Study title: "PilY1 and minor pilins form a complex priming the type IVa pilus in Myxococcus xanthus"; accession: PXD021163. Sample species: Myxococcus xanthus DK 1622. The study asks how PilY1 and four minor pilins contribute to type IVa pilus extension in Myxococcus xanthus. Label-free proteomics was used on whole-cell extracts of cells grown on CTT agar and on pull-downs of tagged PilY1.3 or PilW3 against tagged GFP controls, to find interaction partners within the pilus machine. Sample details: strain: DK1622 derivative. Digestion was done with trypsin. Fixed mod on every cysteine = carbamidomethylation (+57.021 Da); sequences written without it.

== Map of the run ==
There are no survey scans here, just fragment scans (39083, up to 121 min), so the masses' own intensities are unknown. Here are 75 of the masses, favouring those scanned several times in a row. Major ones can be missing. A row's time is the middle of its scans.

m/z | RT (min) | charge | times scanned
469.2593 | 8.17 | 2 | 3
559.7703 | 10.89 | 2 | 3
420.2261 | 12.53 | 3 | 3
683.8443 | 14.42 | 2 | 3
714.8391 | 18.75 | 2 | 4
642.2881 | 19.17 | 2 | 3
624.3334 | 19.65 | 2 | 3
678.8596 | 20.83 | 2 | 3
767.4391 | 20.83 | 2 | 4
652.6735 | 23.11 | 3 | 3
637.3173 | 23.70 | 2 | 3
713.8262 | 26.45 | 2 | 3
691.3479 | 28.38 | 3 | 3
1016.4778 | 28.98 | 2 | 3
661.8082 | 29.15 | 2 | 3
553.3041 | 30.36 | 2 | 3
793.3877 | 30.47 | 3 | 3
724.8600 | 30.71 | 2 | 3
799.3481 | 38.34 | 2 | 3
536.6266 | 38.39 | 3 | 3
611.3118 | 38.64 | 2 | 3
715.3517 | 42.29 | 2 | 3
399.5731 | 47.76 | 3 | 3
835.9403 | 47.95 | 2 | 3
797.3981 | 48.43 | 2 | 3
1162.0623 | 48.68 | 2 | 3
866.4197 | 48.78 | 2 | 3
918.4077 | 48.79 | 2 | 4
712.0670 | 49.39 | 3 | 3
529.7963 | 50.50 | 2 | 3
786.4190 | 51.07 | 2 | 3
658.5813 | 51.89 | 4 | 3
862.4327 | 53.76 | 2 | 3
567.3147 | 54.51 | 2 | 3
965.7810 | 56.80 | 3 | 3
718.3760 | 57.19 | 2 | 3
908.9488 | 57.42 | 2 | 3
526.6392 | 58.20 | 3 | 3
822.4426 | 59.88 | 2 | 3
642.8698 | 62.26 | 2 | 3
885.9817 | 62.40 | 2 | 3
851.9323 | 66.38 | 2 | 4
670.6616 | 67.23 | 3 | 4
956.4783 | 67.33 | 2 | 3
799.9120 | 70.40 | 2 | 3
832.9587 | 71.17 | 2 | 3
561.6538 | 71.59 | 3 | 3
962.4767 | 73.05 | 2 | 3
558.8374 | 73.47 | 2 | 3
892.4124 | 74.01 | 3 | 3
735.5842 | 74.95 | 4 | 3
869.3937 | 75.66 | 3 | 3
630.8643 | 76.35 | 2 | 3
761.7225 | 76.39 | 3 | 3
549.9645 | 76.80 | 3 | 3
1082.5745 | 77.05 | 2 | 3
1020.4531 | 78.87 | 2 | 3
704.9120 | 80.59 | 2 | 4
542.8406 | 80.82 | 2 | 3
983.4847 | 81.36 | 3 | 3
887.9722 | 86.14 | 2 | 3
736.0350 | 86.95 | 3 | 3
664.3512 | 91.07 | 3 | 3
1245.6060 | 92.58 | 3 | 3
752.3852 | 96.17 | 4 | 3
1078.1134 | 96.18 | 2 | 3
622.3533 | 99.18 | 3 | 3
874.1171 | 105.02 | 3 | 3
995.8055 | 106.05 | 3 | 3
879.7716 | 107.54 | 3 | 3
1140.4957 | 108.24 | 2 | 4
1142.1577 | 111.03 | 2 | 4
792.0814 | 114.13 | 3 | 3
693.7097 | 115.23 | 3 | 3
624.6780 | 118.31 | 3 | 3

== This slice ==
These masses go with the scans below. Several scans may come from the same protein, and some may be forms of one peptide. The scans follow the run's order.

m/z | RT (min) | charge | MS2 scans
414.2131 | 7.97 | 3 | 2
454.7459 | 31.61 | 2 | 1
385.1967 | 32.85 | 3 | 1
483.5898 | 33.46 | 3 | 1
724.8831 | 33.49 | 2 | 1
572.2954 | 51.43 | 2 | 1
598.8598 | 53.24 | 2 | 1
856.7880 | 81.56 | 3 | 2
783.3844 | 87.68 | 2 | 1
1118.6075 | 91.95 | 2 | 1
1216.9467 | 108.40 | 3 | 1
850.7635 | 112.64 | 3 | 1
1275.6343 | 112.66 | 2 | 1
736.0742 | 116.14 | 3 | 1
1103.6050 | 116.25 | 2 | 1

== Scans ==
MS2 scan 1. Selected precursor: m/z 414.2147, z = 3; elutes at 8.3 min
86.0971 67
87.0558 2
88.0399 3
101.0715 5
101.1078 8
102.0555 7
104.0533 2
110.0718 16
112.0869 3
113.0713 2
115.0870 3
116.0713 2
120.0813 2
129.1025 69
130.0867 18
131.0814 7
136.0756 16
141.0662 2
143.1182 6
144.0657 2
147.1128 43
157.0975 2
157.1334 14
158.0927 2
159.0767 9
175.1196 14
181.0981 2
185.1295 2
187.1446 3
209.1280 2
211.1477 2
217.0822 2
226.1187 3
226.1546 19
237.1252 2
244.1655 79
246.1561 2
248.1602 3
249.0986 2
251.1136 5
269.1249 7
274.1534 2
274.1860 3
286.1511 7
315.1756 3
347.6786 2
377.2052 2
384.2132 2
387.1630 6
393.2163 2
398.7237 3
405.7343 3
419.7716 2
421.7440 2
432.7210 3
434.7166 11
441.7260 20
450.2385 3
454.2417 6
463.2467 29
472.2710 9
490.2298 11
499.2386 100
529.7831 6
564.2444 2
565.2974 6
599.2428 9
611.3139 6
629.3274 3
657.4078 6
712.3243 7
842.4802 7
Assignments: 147.1128: y1, 244.1655: y2, 286.1511: b2, 611.3139: b5, 384.2132: b6++, 441.7260: b7++, 499.2386: b8++, 129.1025: y1-H2O, 130.0867: y1-NH3, 226.1546: y2-H2O, 269.1249: b2-NH3, 432.7210: b7-H2O++, 490.2298: b8-H2O++, 102.0555: a1, 387.1630: internal-DRD, 599.2428: internal-PDRDD, 86.0971: imm(L/I), 88.0399: imm(D), 101.1078: imm(K), 112.0869: imm(R-NH3)
Top hit: ERLPDRDDPK - near certain

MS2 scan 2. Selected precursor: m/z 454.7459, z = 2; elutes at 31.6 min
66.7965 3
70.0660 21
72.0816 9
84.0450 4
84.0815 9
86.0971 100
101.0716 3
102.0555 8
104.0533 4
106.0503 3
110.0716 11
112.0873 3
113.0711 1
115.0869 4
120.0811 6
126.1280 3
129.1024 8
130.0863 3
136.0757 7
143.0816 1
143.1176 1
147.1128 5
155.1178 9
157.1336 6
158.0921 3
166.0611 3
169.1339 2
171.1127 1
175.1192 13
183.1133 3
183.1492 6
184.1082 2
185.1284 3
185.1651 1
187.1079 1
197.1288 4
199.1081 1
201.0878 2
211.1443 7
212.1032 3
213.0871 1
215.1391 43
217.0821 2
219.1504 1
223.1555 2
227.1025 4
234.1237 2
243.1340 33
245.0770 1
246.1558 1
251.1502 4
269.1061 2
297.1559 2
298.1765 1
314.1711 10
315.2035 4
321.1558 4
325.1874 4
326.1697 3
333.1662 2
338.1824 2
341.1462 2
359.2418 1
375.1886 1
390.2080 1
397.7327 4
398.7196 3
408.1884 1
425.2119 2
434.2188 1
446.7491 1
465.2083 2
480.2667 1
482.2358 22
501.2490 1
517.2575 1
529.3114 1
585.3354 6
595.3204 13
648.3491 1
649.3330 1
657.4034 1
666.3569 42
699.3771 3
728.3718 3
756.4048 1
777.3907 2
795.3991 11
Assignments: 175.1192: y1, 338.1824: y2, 425.2119: y3, 482.2358: y4, 595.3204: y5, 666.3569: y6, 795.3991: y7, 243.1340: b2, 314.1711: b3, 158.0921: y1-NH3, 321.1558: y2-NH3, 408.1884: y3-NH3, 465.2083: y4-NH3, 648.3491: y6-H2O, 649.3330: y6-NH3, 777.3907: y7-H2O, 215.1391: a2, 143.1176: internal-LG-CO, 157.1336: internal-AL-CO, 171.1127: internal-LG, 185.1284: internal-AL, 201.0878: internal-EA, 84.0450: imm(E-H2O), 86.0971: imm(L/I), 102.0555: imm(E), 112.0873: imm(R-NH3), 136.0757: imm(Y)
Top hit: LEALGSYR - near certain

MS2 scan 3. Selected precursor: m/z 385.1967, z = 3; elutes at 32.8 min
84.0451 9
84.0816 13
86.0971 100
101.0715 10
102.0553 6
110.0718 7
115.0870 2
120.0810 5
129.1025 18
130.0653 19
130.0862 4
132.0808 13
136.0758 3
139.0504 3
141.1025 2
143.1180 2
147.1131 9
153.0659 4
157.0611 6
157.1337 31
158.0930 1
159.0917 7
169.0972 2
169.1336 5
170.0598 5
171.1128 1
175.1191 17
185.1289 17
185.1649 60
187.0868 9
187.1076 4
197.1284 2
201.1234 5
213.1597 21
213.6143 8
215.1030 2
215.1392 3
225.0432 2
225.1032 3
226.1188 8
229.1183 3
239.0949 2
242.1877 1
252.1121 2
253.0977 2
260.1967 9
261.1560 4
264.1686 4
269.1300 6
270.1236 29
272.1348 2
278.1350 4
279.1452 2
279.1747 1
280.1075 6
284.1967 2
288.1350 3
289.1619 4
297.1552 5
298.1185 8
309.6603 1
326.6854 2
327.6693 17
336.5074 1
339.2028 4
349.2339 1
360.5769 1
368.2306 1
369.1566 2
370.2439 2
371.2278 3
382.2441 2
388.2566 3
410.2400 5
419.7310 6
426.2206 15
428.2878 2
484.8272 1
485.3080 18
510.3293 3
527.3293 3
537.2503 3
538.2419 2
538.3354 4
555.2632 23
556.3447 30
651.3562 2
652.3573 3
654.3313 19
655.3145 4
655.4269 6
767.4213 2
Assignments: 175.1191: y1, 289.1619: y2, 426.2206: y3, 213.6143: y3++, 555.2632: y4, 278.1350: y4++, 654.3313: y5, 327.6693: y5++, 767.4213: y6, 419.7310: y7++, 158.0930: y1-NH3, 272.1348: y2-NH3, 537.2503: y4-H2O, 538.2419: y4-NH3, 269.1300: y4-H2O++, 298.1185: b2-H2O, 369.1566: b3-H2O, 102.0553: a1, 288.1350: a2, 84.0451: imm(E-H2O), 86.0971: imm(L/I), 110.0718: imm(H), 159.0917: imm(W)
Top hit: EWALVEHNR - near certain
Probably mixed in: LVAPQLK (2+), giving 147.1131: y1, 213.1597: b2, 260.1967: y2, 284.1967: b3, 388.2566: y3, 485.3080: y4, 556.3447: y5

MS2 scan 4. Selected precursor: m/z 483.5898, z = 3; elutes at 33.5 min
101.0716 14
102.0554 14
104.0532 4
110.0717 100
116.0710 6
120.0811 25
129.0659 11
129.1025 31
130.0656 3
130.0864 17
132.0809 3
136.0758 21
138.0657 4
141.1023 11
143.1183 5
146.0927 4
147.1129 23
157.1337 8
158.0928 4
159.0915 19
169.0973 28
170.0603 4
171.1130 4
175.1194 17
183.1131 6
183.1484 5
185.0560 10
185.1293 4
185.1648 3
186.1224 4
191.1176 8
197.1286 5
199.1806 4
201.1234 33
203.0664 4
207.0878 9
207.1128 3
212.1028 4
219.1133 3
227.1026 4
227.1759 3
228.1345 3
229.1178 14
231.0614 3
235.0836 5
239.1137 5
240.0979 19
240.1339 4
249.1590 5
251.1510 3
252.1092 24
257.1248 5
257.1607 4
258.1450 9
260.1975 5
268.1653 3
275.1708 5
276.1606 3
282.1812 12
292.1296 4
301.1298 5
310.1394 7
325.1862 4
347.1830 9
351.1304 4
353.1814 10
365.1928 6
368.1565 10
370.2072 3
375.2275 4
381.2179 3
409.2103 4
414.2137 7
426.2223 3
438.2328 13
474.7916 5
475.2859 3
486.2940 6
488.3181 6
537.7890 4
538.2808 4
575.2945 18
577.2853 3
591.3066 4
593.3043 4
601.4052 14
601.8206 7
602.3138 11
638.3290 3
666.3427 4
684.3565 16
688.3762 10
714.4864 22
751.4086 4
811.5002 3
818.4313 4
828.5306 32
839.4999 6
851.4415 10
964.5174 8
Assignments: 147.1129: y1, 275.1708: y2, 438.2328: y3, 575.2945: y4, 688.3762: y5, 851.4415: y6, 426.2223: y6++, 964.5174: y7, 229.1178: b2, 129.1025: y1-H2O, 130.0864: y1-NH3, 257.1607: y2-H2O, 258.1450: y2-NH3, 538.2808: y8-NH3++, 602.3138: y9-NH3++, 666.3427: y10-H2O++, 201.1234: a2, 370.2072: internal-QQL, 414.2137: internal-YIH, 101.0716: imm(Q), 102.0554: imm(E), 110.0717: imm(H), 136.0758: imm(Y)
Top hit: VEQQLYIHYQK - near certain

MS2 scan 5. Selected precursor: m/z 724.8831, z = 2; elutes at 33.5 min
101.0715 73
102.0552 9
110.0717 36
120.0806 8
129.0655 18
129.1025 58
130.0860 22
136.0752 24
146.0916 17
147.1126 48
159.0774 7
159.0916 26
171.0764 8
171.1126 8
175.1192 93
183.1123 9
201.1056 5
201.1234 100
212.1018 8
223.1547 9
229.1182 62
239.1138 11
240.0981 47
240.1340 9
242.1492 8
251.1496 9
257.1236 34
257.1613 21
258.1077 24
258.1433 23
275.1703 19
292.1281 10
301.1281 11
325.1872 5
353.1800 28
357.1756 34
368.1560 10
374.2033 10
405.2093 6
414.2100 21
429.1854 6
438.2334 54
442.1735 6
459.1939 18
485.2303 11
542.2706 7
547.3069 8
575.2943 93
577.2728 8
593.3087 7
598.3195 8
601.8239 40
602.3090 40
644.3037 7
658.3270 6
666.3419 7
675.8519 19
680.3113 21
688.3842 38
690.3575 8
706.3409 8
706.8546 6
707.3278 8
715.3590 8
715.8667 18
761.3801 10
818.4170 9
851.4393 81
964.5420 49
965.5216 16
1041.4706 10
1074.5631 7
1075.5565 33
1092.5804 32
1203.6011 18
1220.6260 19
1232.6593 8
The same neutral mass as scan 4, at another charge and at about the same time. The peaks in common include that scan's b2, y1, y2, y3, y4, y5 and y6.
Assignments: 147.1126: y1, 275.1703: y2, 438.2334: y3, 575.2943: y4, 688.3842: y5, 851.4393: y6, 1092.5804: y8, 1220.6260: y9, 229.1182: b2, 357.1756: b3, 485.2303: b4, 598.3195: b5, 761.3801: b6, 129.1025: y1-H2O, 130.0860: y1-NH3, 257.1613: y2-H2O, 258.1433: y2-NH3, 1075.5565: y8-NH3, 1203.6011: y9-NH3, 602.3090: y9-NH3++, 666.3419: y10-H2O++, 201.1234: a2, 715.8667: precursor-H2O++, 223.1547: internal-IH-CO, 240.0981: internal-EQ-H2O, 242.1492: internal-QL, 251.1496: internal-IH, 257.1236: internal-QQ, 258.1077: internal-EQ, 292.1281: internal-YQ, 301.1281: internal-HY, 405.2093: internal-QLY, 414.2100: internal-YIH, 429.1854: internal-HYQ, 542.2706: internal-IHYQ, 577.2728: internal-YIHY, 101.0715: imm(Q), 102.0552: imm(E), 110.0717: imm(H), 136.0752: imm(Y)
Top hit: VEQQLYIHYQK - near certain

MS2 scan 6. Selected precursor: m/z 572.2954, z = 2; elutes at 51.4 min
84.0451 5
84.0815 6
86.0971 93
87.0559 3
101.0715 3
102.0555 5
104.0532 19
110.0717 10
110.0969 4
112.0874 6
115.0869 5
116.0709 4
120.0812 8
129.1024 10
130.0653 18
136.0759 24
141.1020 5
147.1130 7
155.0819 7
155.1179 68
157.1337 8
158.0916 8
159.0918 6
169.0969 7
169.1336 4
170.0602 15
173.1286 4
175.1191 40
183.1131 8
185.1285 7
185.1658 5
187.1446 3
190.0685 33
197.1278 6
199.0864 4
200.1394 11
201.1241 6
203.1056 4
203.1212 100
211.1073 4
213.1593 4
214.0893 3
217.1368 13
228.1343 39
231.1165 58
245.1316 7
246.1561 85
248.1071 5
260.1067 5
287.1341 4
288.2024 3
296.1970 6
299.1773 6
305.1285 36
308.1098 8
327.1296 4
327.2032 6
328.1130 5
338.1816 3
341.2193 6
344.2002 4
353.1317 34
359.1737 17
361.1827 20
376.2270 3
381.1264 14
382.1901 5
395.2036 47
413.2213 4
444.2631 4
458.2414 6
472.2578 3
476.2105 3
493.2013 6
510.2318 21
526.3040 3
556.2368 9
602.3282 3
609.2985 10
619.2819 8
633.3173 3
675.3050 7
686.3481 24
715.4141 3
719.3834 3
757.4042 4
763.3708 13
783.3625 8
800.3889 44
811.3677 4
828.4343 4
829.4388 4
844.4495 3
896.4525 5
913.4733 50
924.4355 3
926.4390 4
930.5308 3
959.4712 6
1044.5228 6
Assignments: 175.1191: y1, 246.1561: y2, 361.1827: y3, 476.2105: y4, 287.1341: y5++, 686.3481: y6, 800.3889: y7, 913.4733: y8, 1044.5228: y9, 231.1165: b2, 344.2002: b3, 458.2414: b4, 158.0916: y1-NH3, 556.2368: y5-NH3, 783.3625: y7-NH3, 896.4525: y8-NH3, 203.1212: a2, 200.1394: internal-LN-CO, 217.1368: internal-ML-CO, 228.1343: internal-LN, 245.1316: internal-ML, 328.1130: internal-PDD, 341.2193: internal-LNL, 359.1737: internal-MLN, 472.2578: internal-MLNL, 86.0971: imm(L/I), 87.0559: imm(N), 104.0532: imm(M), 112.0874: imm(R-NH3)
Top hit: VMLNLPDDAR - near certain

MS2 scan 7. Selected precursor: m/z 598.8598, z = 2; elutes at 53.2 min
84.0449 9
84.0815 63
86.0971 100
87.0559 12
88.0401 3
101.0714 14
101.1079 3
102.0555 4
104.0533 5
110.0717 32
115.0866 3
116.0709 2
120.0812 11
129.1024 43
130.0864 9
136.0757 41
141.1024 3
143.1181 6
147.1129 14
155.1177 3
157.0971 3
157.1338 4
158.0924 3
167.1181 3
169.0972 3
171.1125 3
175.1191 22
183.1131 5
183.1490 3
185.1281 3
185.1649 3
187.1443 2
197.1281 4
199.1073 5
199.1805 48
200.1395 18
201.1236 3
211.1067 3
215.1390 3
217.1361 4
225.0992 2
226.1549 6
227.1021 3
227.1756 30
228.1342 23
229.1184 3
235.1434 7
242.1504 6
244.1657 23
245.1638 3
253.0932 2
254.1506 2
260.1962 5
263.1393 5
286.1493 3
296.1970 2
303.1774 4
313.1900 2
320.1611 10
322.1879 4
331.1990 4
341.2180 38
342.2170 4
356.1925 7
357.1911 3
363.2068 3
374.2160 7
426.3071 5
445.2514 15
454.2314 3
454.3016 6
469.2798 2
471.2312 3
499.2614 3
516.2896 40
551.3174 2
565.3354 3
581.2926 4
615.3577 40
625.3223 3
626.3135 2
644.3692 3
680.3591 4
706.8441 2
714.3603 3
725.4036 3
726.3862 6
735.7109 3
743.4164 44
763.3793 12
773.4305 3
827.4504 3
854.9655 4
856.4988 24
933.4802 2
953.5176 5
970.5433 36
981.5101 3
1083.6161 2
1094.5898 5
Assignments: 175.1191: y1, 303.1774: y2, 374.2160: y3, 445.2514: y4, 516.2896: y5, 615.3577: y6, 743.4164: y7, 856.4988: y8, 970.5433: y9, 227.1756: b2, 341.2180: b3, 454.3016: b4, 158.0924: y1-NH3, 286.1493: y2-NH3, 357.1911: y3-NH3, 499.2614: y5-NH3, 726.3862: y7-NH3, 953.5176: y9-NH3, 565.3354: b5-NH3, 199.1805: a2, 426.3071: a4, 143.1181: internal-VA-CO, 171.1125: internal-VA, 200.1395: internal-LN-CO, 228.1342: internal-LN, 242.1504: internal-LQ, 313.1900: internal-VAAA, 356.1925: internal-NLQ, 469.2798: internal-LNLQ, 84.0449: imm(Q-NH3), 86.0971: imm(L/I), 87.0559: imm(N), 101.0714: imm(Q)
Top hit: LLNLQVAAAQR - near certain

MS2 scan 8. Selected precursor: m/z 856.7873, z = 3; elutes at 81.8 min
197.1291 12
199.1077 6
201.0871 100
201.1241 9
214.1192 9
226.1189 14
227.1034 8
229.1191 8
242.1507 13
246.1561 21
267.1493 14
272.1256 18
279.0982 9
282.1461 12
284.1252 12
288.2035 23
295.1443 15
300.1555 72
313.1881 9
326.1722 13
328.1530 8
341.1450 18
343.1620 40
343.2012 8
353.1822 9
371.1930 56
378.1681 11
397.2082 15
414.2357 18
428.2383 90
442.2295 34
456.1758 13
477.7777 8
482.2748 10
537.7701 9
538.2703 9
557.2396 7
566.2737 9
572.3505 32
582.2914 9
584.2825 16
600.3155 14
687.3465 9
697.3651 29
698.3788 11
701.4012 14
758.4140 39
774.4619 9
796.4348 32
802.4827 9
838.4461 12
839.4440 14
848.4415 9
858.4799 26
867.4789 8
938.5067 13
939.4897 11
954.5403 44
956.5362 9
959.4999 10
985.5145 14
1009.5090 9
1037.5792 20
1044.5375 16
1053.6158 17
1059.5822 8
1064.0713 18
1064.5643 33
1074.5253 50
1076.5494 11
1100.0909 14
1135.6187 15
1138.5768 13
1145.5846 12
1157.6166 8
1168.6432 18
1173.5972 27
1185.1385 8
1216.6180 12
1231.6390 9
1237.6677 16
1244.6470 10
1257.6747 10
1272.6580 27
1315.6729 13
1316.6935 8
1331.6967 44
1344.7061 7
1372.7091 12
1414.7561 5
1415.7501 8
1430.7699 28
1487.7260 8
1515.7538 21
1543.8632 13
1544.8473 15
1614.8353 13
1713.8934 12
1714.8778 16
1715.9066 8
Assignments: 572.3505: y5, 701.4012: y6, 758.4140: y7, 428.2383: y8++, 954.5403: y9, 477.7777: y9++, 1053.6158: y10, 1168.6432: y11, 1331.6967: y12, 1430.7699: y13, 1543.8632: y14, 1064.0713: y19++, 201.0871: b2, 300.1555: b3, 371.1930: b4, 442.2295: b5, 1138.5768: b11, 1237.6677: b12, 1515.7538: b14, 1614.8353: b15, 1713.8934: b16, 838.4461: y8-NH3, 282.1461: b3-H2O, 353.1822: b4-H2O, 848.4415: b16-H2O++, 343.2012: a4, 414.2357: a5, 197.1291: internal-PV, 201.1241: internal-EV-CO, 229.1191: internal-EV, 242.1507: internal-VAA, 279.0982: internal-YD, 284.1252: internal-PGE, 378.1681: internal-VYD, 582.2914: internal-PGEAQV, 584.2825: internal-PVYSH, 697.3651: internal-PVYSHL, 1064.5643: y19++ isotope
Top hit: AEVAAPVYSHLVYDVVPGEAQVVR - near certain

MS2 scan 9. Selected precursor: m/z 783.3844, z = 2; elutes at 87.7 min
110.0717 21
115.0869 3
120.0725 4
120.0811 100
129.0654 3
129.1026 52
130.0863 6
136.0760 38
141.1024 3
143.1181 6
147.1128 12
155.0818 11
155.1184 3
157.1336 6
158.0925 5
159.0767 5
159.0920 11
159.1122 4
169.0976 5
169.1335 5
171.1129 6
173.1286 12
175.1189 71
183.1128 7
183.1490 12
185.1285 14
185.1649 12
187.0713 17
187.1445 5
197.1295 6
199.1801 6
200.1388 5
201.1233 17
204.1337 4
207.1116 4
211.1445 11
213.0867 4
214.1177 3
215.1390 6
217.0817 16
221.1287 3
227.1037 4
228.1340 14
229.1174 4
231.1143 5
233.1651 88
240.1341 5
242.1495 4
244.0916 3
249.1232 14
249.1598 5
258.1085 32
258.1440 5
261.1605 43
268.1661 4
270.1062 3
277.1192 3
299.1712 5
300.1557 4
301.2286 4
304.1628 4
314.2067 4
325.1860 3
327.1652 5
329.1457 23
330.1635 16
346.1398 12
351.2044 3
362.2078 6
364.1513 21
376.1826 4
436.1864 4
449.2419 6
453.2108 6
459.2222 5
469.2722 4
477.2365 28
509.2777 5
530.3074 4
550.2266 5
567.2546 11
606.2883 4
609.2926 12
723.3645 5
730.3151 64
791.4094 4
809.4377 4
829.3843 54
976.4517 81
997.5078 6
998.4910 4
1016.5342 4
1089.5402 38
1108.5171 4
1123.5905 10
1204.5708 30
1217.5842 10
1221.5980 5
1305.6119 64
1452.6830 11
Assignments: 175.1189: y1, 453.2108: y3, 567.2546: y4, 730.3151: y5, 829.3843: y6, 976.4517: y7, 1089.5402: y8, 1204.5708: y9, 1305.6119: y10, 1452.6830: y11, 261.1605: b2, 362.2078: b3, 477.2365: b4, 158.0925: y1-NH3, 436.1864: y3-NH3, 550.2266: y4-NH3, 459.2222: b4-H2O, 233.1651: a2, 449.2419: a4, 201.1233: internal-DL-CO, 217.0817: internal-TD, 221.1287: internal-FT-CO, 229.1174: internal-DL, 231.1143: internal-FT-H2O, 249.1232: internal-FT, 346.1398: internal-FTD-H2O, 364.1513: internal-FTD, 120.0811: imm(F), 136.0760: imm(Y)
Top hit: IFTDLFVYNYDR - near certain

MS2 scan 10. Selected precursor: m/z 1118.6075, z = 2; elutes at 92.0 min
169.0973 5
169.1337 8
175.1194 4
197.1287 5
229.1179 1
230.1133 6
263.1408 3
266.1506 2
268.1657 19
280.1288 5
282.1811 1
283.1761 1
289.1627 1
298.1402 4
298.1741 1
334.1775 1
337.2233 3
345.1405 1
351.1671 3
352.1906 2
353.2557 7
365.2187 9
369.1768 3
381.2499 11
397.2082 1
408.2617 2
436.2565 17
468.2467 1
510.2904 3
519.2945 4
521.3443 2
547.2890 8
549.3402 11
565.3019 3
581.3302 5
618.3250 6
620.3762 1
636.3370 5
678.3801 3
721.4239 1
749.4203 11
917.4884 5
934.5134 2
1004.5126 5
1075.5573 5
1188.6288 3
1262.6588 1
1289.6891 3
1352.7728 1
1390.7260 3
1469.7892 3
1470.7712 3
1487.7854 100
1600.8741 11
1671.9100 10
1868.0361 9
Assignments: 175.1194: y1, 917.4884: y8, 1004.5126: y9, 1075.5573: y10, 1188.6288: y11, 1289.6891: y12, 1390.7260: y13, 1487.7854: y14, 1600.8741: y15, 1671.9100: y16, 1868.0361: y18, 934.5134: y18++, 298.1402: b3, 369.1768: b4, 565.3019: b6, 636.3370: b7, 749.4203: b8, 1469.7892: y14-H2O, 1470.7712: y14-NH3, 280.1288: b3-H2O, 351.1671: b4-H2O, 547.2890: b6-H2O, 721.4239: a8, 169.0973: internal-AP, 169.1337: internal-PV-CO, 197.1287: internal-PV, 266.1506: internal-PAP, 268.1657: internal-APV, 282.1811: internal-AIP, 365.2187: internal-PAPV, 381.2499: internal-PVAI, 436.2565: internal-PAPVA, 549.3402: internal-PAPVAI
Top hit: EAPAPVAIPTTLASPTTGSWLR - near certain

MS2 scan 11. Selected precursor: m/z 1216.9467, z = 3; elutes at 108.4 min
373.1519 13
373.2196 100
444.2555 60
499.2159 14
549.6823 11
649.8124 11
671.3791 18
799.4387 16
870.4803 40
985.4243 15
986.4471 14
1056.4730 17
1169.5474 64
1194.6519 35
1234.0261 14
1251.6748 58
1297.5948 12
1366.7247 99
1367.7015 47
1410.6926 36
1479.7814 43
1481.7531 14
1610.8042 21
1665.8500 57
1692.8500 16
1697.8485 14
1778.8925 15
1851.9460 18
Assignments: 373.2196: y3, 444.2555: y4, 671.3791: y6, 799.4387: y7, 870.4803: y8, 1194.6519: y11, 1251.6748: y12, 1366.7247: y13, 1479.7814: y14, 1665.8500: y16, 1851.9460: y17, 985.4243: b8, 1056.4730: b9, 1169.5474: b10, 1297.5948: b11, 1410.6926: b12, 1481.7531: b13, 1610.8042: b14, 1778.8925: b16-H2O, 373.1519: internal-WGE
Top hit: FSELNHEQAIQLAESVWGEIN(+0.98)GPNLAQNIAPTR with an M+1 precursor - very likely

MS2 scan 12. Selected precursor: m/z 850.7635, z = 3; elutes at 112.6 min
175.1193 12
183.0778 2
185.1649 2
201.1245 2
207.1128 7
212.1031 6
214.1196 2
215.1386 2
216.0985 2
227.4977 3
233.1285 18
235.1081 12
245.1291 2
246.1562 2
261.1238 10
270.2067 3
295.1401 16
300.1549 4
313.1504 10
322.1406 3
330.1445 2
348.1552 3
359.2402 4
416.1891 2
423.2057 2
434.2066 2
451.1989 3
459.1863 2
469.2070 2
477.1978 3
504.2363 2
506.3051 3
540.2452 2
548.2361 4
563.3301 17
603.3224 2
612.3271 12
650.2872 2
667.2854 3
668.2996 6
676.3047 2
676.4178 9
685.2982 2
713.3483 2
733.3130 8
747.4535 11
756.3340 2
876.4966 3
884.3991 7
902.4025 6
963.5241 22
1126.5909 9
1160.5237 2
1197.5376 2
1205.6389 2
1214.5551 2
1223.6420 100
Assignments: 175.1193: y1, 246.1562: y2, 359.2402: y3, 506.3051: y4, 563.3301: y5, 676.4178: y6, 747.4535: y7, 876.4966: y8, 963.5241: y9, 1126.5909: y10, 1223.6420: y11, 612.3271: y11++, 235.1081: b2, 322.1406: b3, 469.2070: b4, 540.2452: b5, 668.2996: b6, 902.4025: b8, 1214.5551: b11, 1205.6389: y11-H2O, 603.3224: y11-H2O++, 451.1989: b4-H2O, 650.2872: b6-H2O, 884.3991: b8-H2O, 1197.5376: b11-NH3, 207.1128: a2, 212.1031: internal-PN, 215.1386: internal-TI, 216.0985: internal-QS, 233.1285: internal-PY-CO, 245.1291: internal-FP, 261.1238: internal-PY, 295.1401: internal-PNT-H2O, 313.1504: internal-PNT, 330.1445: internal-PYS-H2O, 348.1552: internal-PYS, 434.2066: internal-SFAQ, 477.1978: internal-PYSE, 548.2361: internal-PYSEA
Top hit: YASFAQSFPNTIPYSEALGFIAR - near certain

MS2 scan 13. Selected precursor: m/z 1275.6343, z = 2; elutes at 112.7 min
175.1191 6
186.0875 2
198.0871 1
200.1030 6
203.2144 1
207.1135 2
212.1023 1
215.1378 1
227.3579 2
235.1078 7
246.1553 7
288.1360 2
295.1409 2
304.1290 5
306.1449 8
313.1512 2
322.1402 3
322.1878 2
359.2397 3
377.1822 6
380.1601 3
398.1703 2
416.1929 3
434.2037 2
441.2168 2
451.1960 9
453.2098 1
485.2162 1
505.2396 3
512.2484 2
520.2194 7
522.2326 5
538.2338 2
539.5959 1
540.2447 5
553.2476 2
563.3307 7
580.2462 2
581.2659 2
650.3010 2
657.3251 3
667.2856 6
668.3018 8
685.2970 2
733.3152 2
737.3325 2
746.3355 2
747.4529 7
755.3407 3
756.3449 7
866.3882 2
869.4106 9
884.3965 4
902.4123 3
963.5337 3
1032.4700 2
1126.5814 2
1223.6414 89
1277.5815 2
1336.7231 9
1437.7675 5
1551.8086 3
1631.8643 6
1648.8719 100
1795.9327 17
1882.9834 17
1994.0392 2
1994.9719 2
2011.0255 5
Same neutral mass as scan 12, in a different charge state and at about the same time. Recurring here: that scan's y1, y2, y3, y5, y7, y9, y10 and y11.
Assignments: 175.1191: y1, 246.1553: y2, 359.2397: y3, 563.3307: y5, 747.4529: y7, 963.5337: y9, 1126.5814: y10, 1223.6414: y11, 1336.7231: y12, 1437.7675: y13, 1551.8086: y14, 1648.8719: y15, 1795.9327: y16, 1882.9834: y17, 2011.0255: y18, 235.1078: b2, 322.1402: b3, 540.2447: b5, 668.3018: b6, 755.3407: b7, 902.4123: b8, 1631.8643: y15-NH3, 304.1290: b3-H2O, 451.1960: b4-H2O, 522.2326: b5-H2O, 650.3010: b6-H2O, 737.3325: b7-H2O, 884.3965: b8-H2O, 207.1135: a2, 512.2484: a5, 200.1030: internal-AQ, 212.1023: internal-PN, 215.1378: internal-TI, 288.1360: internal-ASF-H2O, 295.1409: internal-PNT-H2O, 306.1449: internal-ASF, 313.1512: internal-PNT, 377.1822: internal-ASFA, 434.2037: internal-SFAQ
Top hit: YASFAQSFPNTIPYSEALGFIAR - near certain

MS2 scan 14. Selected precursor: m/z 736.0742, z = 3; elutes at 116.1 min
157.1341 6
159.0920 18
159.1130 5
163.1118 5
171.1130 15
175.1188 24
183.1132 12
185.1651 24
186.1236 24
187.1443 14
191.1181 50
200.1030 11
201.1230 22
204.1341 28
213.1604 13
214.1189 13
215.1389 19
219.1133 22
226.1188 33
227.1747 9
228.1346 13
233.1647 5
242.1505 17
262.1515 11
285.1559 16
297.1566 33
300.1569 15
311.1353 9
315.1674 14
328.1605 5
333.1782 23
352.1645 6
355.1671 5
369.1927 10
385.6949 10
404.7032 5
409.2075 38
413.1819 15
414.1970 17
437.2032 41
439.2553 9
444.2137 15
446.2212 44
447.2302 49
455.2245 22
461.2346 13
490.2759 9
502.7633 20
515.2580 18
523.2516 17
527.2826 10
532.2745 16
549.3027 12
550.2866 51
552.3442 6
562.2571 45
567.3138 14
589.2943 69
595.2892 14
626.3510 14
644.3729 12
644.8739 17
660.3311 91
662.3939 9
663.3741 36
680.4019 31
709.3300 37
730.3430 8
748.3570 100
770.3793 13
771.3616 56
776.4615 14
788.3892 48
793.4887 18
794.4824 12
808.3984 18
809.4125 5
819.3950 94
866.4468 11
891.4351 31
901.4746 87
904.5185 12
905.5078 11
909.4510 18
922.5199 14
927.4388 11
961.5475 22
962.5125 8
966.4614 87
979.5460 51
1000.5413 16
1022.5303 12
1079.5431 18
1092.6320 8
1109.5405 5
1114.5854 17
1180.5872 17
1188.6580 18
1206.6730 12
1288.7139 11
Assignments: 204.1341: y2, 333.1782: y3, 461.2346: y4, 532.2745: y5, 589.2943: y6, 660.3311: y7, 788.3892: y8, 901.4746: y9, 1000.5413: y10, 1114.5854: y11, 226.1188: b2, 567.3138: b5, 680.4019: b6, 793.4887: b7, 922.5199: b8, 979.5460: b9, 1092.6320: b10, 1206.6730: b11, 186.1236: y2-H2O, 315.1674: y3-H2O, 444.2137: y4-NH3, 770.3793: y8-H2O, 771.3616: y8-NH3, 385.6949: y8-H2O++, 437.2032: b4-NH3, 549.3027: b5-H2O, 550.2866: b5-NH3, 662.3939: b6-H2O, 663.3741: b6-NH3, 776.4615: b7-NH3, 904.5185: b8-H2O, 962.5125: b9-NH3, 1188.6580: b11-H2O, 1288.7139: b12-NH3, 171.1130: internal-GL, 185.1651: internal-VL-CO, 200.1030: internal-QA, 213.1604: internal-VL, 214.1189: internal-NV, 227.1747: internal-IL, 228.1346: internal-LN, 242.1505: internal-LQ, 285.1559: internal-GLN, 300.1569: internal-LEG, 328.1605: internal-QAGA, 414.1970: internal-EGLN, 439.2553: internal-PDIL
Top hit: QPDILILEGLNVLQAGAQEGK - near certain
Probably mixed in: AFPQAPEWVTLFASVDNASR (3+), giving 175.1188: y1, 219.1133: b2, 262.1515: y2, 447.2302: y4, 515.2580: b5, 562.2571: y5, 748.3570: y7, 819.3950: y8, 927.4388: b8, 966.4614: y9, 1079.5431: y10

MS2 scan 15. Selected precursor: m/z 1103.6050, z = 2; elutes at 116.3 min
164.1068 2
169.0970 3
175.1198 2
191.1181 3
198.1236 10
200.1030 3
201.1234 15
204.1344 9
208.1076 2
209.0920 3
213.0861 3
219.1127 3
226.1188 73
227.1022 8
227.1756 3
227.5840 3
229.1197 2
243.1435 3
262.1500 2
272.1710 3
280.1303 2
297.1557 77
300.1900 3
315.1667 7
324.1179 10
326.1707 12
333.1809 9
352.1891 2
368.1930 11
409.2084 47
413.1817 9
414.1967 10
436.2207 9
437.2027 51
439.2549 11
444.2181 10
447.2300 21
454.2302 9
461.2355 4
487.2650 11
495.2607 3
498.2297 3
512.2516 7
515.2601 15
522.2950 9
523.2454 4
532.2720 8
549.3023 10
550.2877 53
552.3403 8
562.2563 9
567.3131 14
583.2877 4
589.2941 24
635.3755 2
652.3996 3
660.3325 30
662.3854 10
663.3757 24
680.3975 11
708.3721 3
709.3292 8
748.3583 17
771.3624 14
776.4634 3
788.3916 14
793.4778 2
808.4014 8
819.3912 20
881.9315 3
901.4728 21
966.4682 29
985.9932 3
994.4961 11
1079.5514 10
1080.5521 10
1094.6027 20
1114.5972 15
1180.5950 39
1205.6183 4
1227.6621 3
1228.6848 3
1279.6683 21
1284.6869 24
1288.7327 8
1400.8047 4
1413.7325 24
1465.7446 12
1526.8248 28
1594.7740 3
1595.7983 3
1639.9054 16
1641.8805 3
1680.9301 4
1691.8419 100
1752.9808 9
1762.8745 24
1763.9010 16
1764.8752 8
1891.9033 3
Same neutral mass as scan 14, in a different charge state and at about the same time. Recurring here: that scan's y2, y3, y4, y5, y6, y7, y8 and y9.
Assignments: 204.1344: y2, 333.1809: y3, 461.2355: y4, 532.2720: y5, 589.2941: y6, 660.3325: y7, 788.3916: y8, 901.4728: y9, 1227.6621: y12, 1284.6869: y13, 1413.7325: y14, 1526.8248: y15, 1639.9054: y16, 1752.9808: y17, 226.1188: b2, 454.2302: b4, 567.3131: b5, 680.3975: b6, 793.4778: b7, 315.1667: y3-H2O, 771.3624: y8-NH3, 208.1076: b2-H2O, 209.0920: b2-NH3, 324.1179: b3-NH3, 436.2207: b4-H2O, 437.2027: b4-NH3, 549.3023: b5-H2O, 550.2877: b5-NH3, 662.3854: b6-H2O, 663.3757: b6-NH3, 776.4634: b7-NH3, 1400.8047: b13-H2O, 198.1236: a2, 652.3996: a6, 1094.6027: precursor-H2O++, 200.1030: internal-QA, 201.1234: internal-DI-CO, 213.0861: internal-PD, 227.1756: internal-IL, 229.1197: internal-DI, 326.1707: internal-PDI, 414.1967: internal-EGLN, 439.2549: internal-PDIL, 552.3403: internal-PDILI
Top hit: QPDILILEGLNVLQAGAQEGK - near certain
Probably mixed in: AFPQAPEWVTLFASVDNASR (2+), giving 175.1198: y1, 219.1127: b2, 262.1500: y2, 447.2300: y4, 515.2601: b5, 562.2563: y5, 748.3583: y7, 819.3912: y8, 966.4682: y9, 1079.5514: y10, 1180.5950: y11, 1279.6683: y12, 1465.7446: y13, 1691.8419: y15, 1762.8745: y16

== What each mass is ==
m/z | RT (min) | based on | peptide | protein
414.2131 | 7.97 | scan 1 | ERLPDRDDPK | Membrane protein (Q1D520)
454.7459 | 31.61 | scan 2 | LEALGSYR | Membrane protein (Q1D520)
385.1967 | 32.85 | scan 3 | EWALVEHNR | Dolichyl-phosphate-mannose-protein mannosyltransferase family protein (Q1D0U9)
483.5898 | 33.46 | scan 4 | VEQQLYIHYQK | Membrane protein (Q1D520)
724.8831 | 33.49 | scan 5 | VEQQLYIHYQK | Membrane protein (Q1D520)
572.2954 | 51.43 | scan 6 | VMLNLPDDAR | Membrane protein (Q1D520)
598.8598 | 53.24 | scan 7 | LLNLQVAAAQR | coaA
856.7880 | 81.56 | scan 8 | AEVAAPVYSHLVYDVVPGEAQVVR | coaA
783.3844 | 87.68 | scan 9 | IFTDLFVYNYDR | Dolichyl-phosphate-mannose-protein mannosyltransferase family protein (Q1D0U9)
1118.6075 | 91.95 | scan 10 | EAPAPVAIPTTLASPTTGSWLR | Membrane protein (Q1D520)
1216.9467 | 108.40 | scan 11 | FSELNHEQAIQLAESVWGEIN(+0.98)GPNLAQNIAPTR with an M+1 precursor | coaA
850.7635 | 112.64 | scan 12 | YASFAQSFPNTIPYSEALGFIAR | Membrane protein (Q1D520)
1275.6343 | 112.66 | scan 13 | YASFAQSFPNTIPYSEALGFIAR | Membrane protein (Q1D520)
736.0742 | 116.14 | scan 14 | QPDILILEGLNVLQAGAQEGK | coaA
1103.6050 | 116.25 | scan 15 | QPDILILEGLNVLQAGAQEGK | coaA

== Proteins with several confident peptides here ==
- Scans 1, 2, 4, 5, 6, 10, 12 and 13: 6 peptides of Membrane protein (MXAN_4075, Q1D520). These scans cover residues 284-305, 639-646, 658-667, 763-772, 895-917 and 1007-1017 of its 1200 residues.
- Scans 3 and 9: 2 peptides of Dolichyl-phosphate-mannose-protein mannosyltransferase family protein (MXAN_5585, Q1D0U9). These scans cover residues 417-428 and 688-696 of its 727 residues.
- Scans 7, 8, 11, 14 and 15: 4 peptides of Pantothenate kinase (coaA, Q1D9X8). These scans cover residues 61-71, 168-212 and 262-294 of its 317 residues.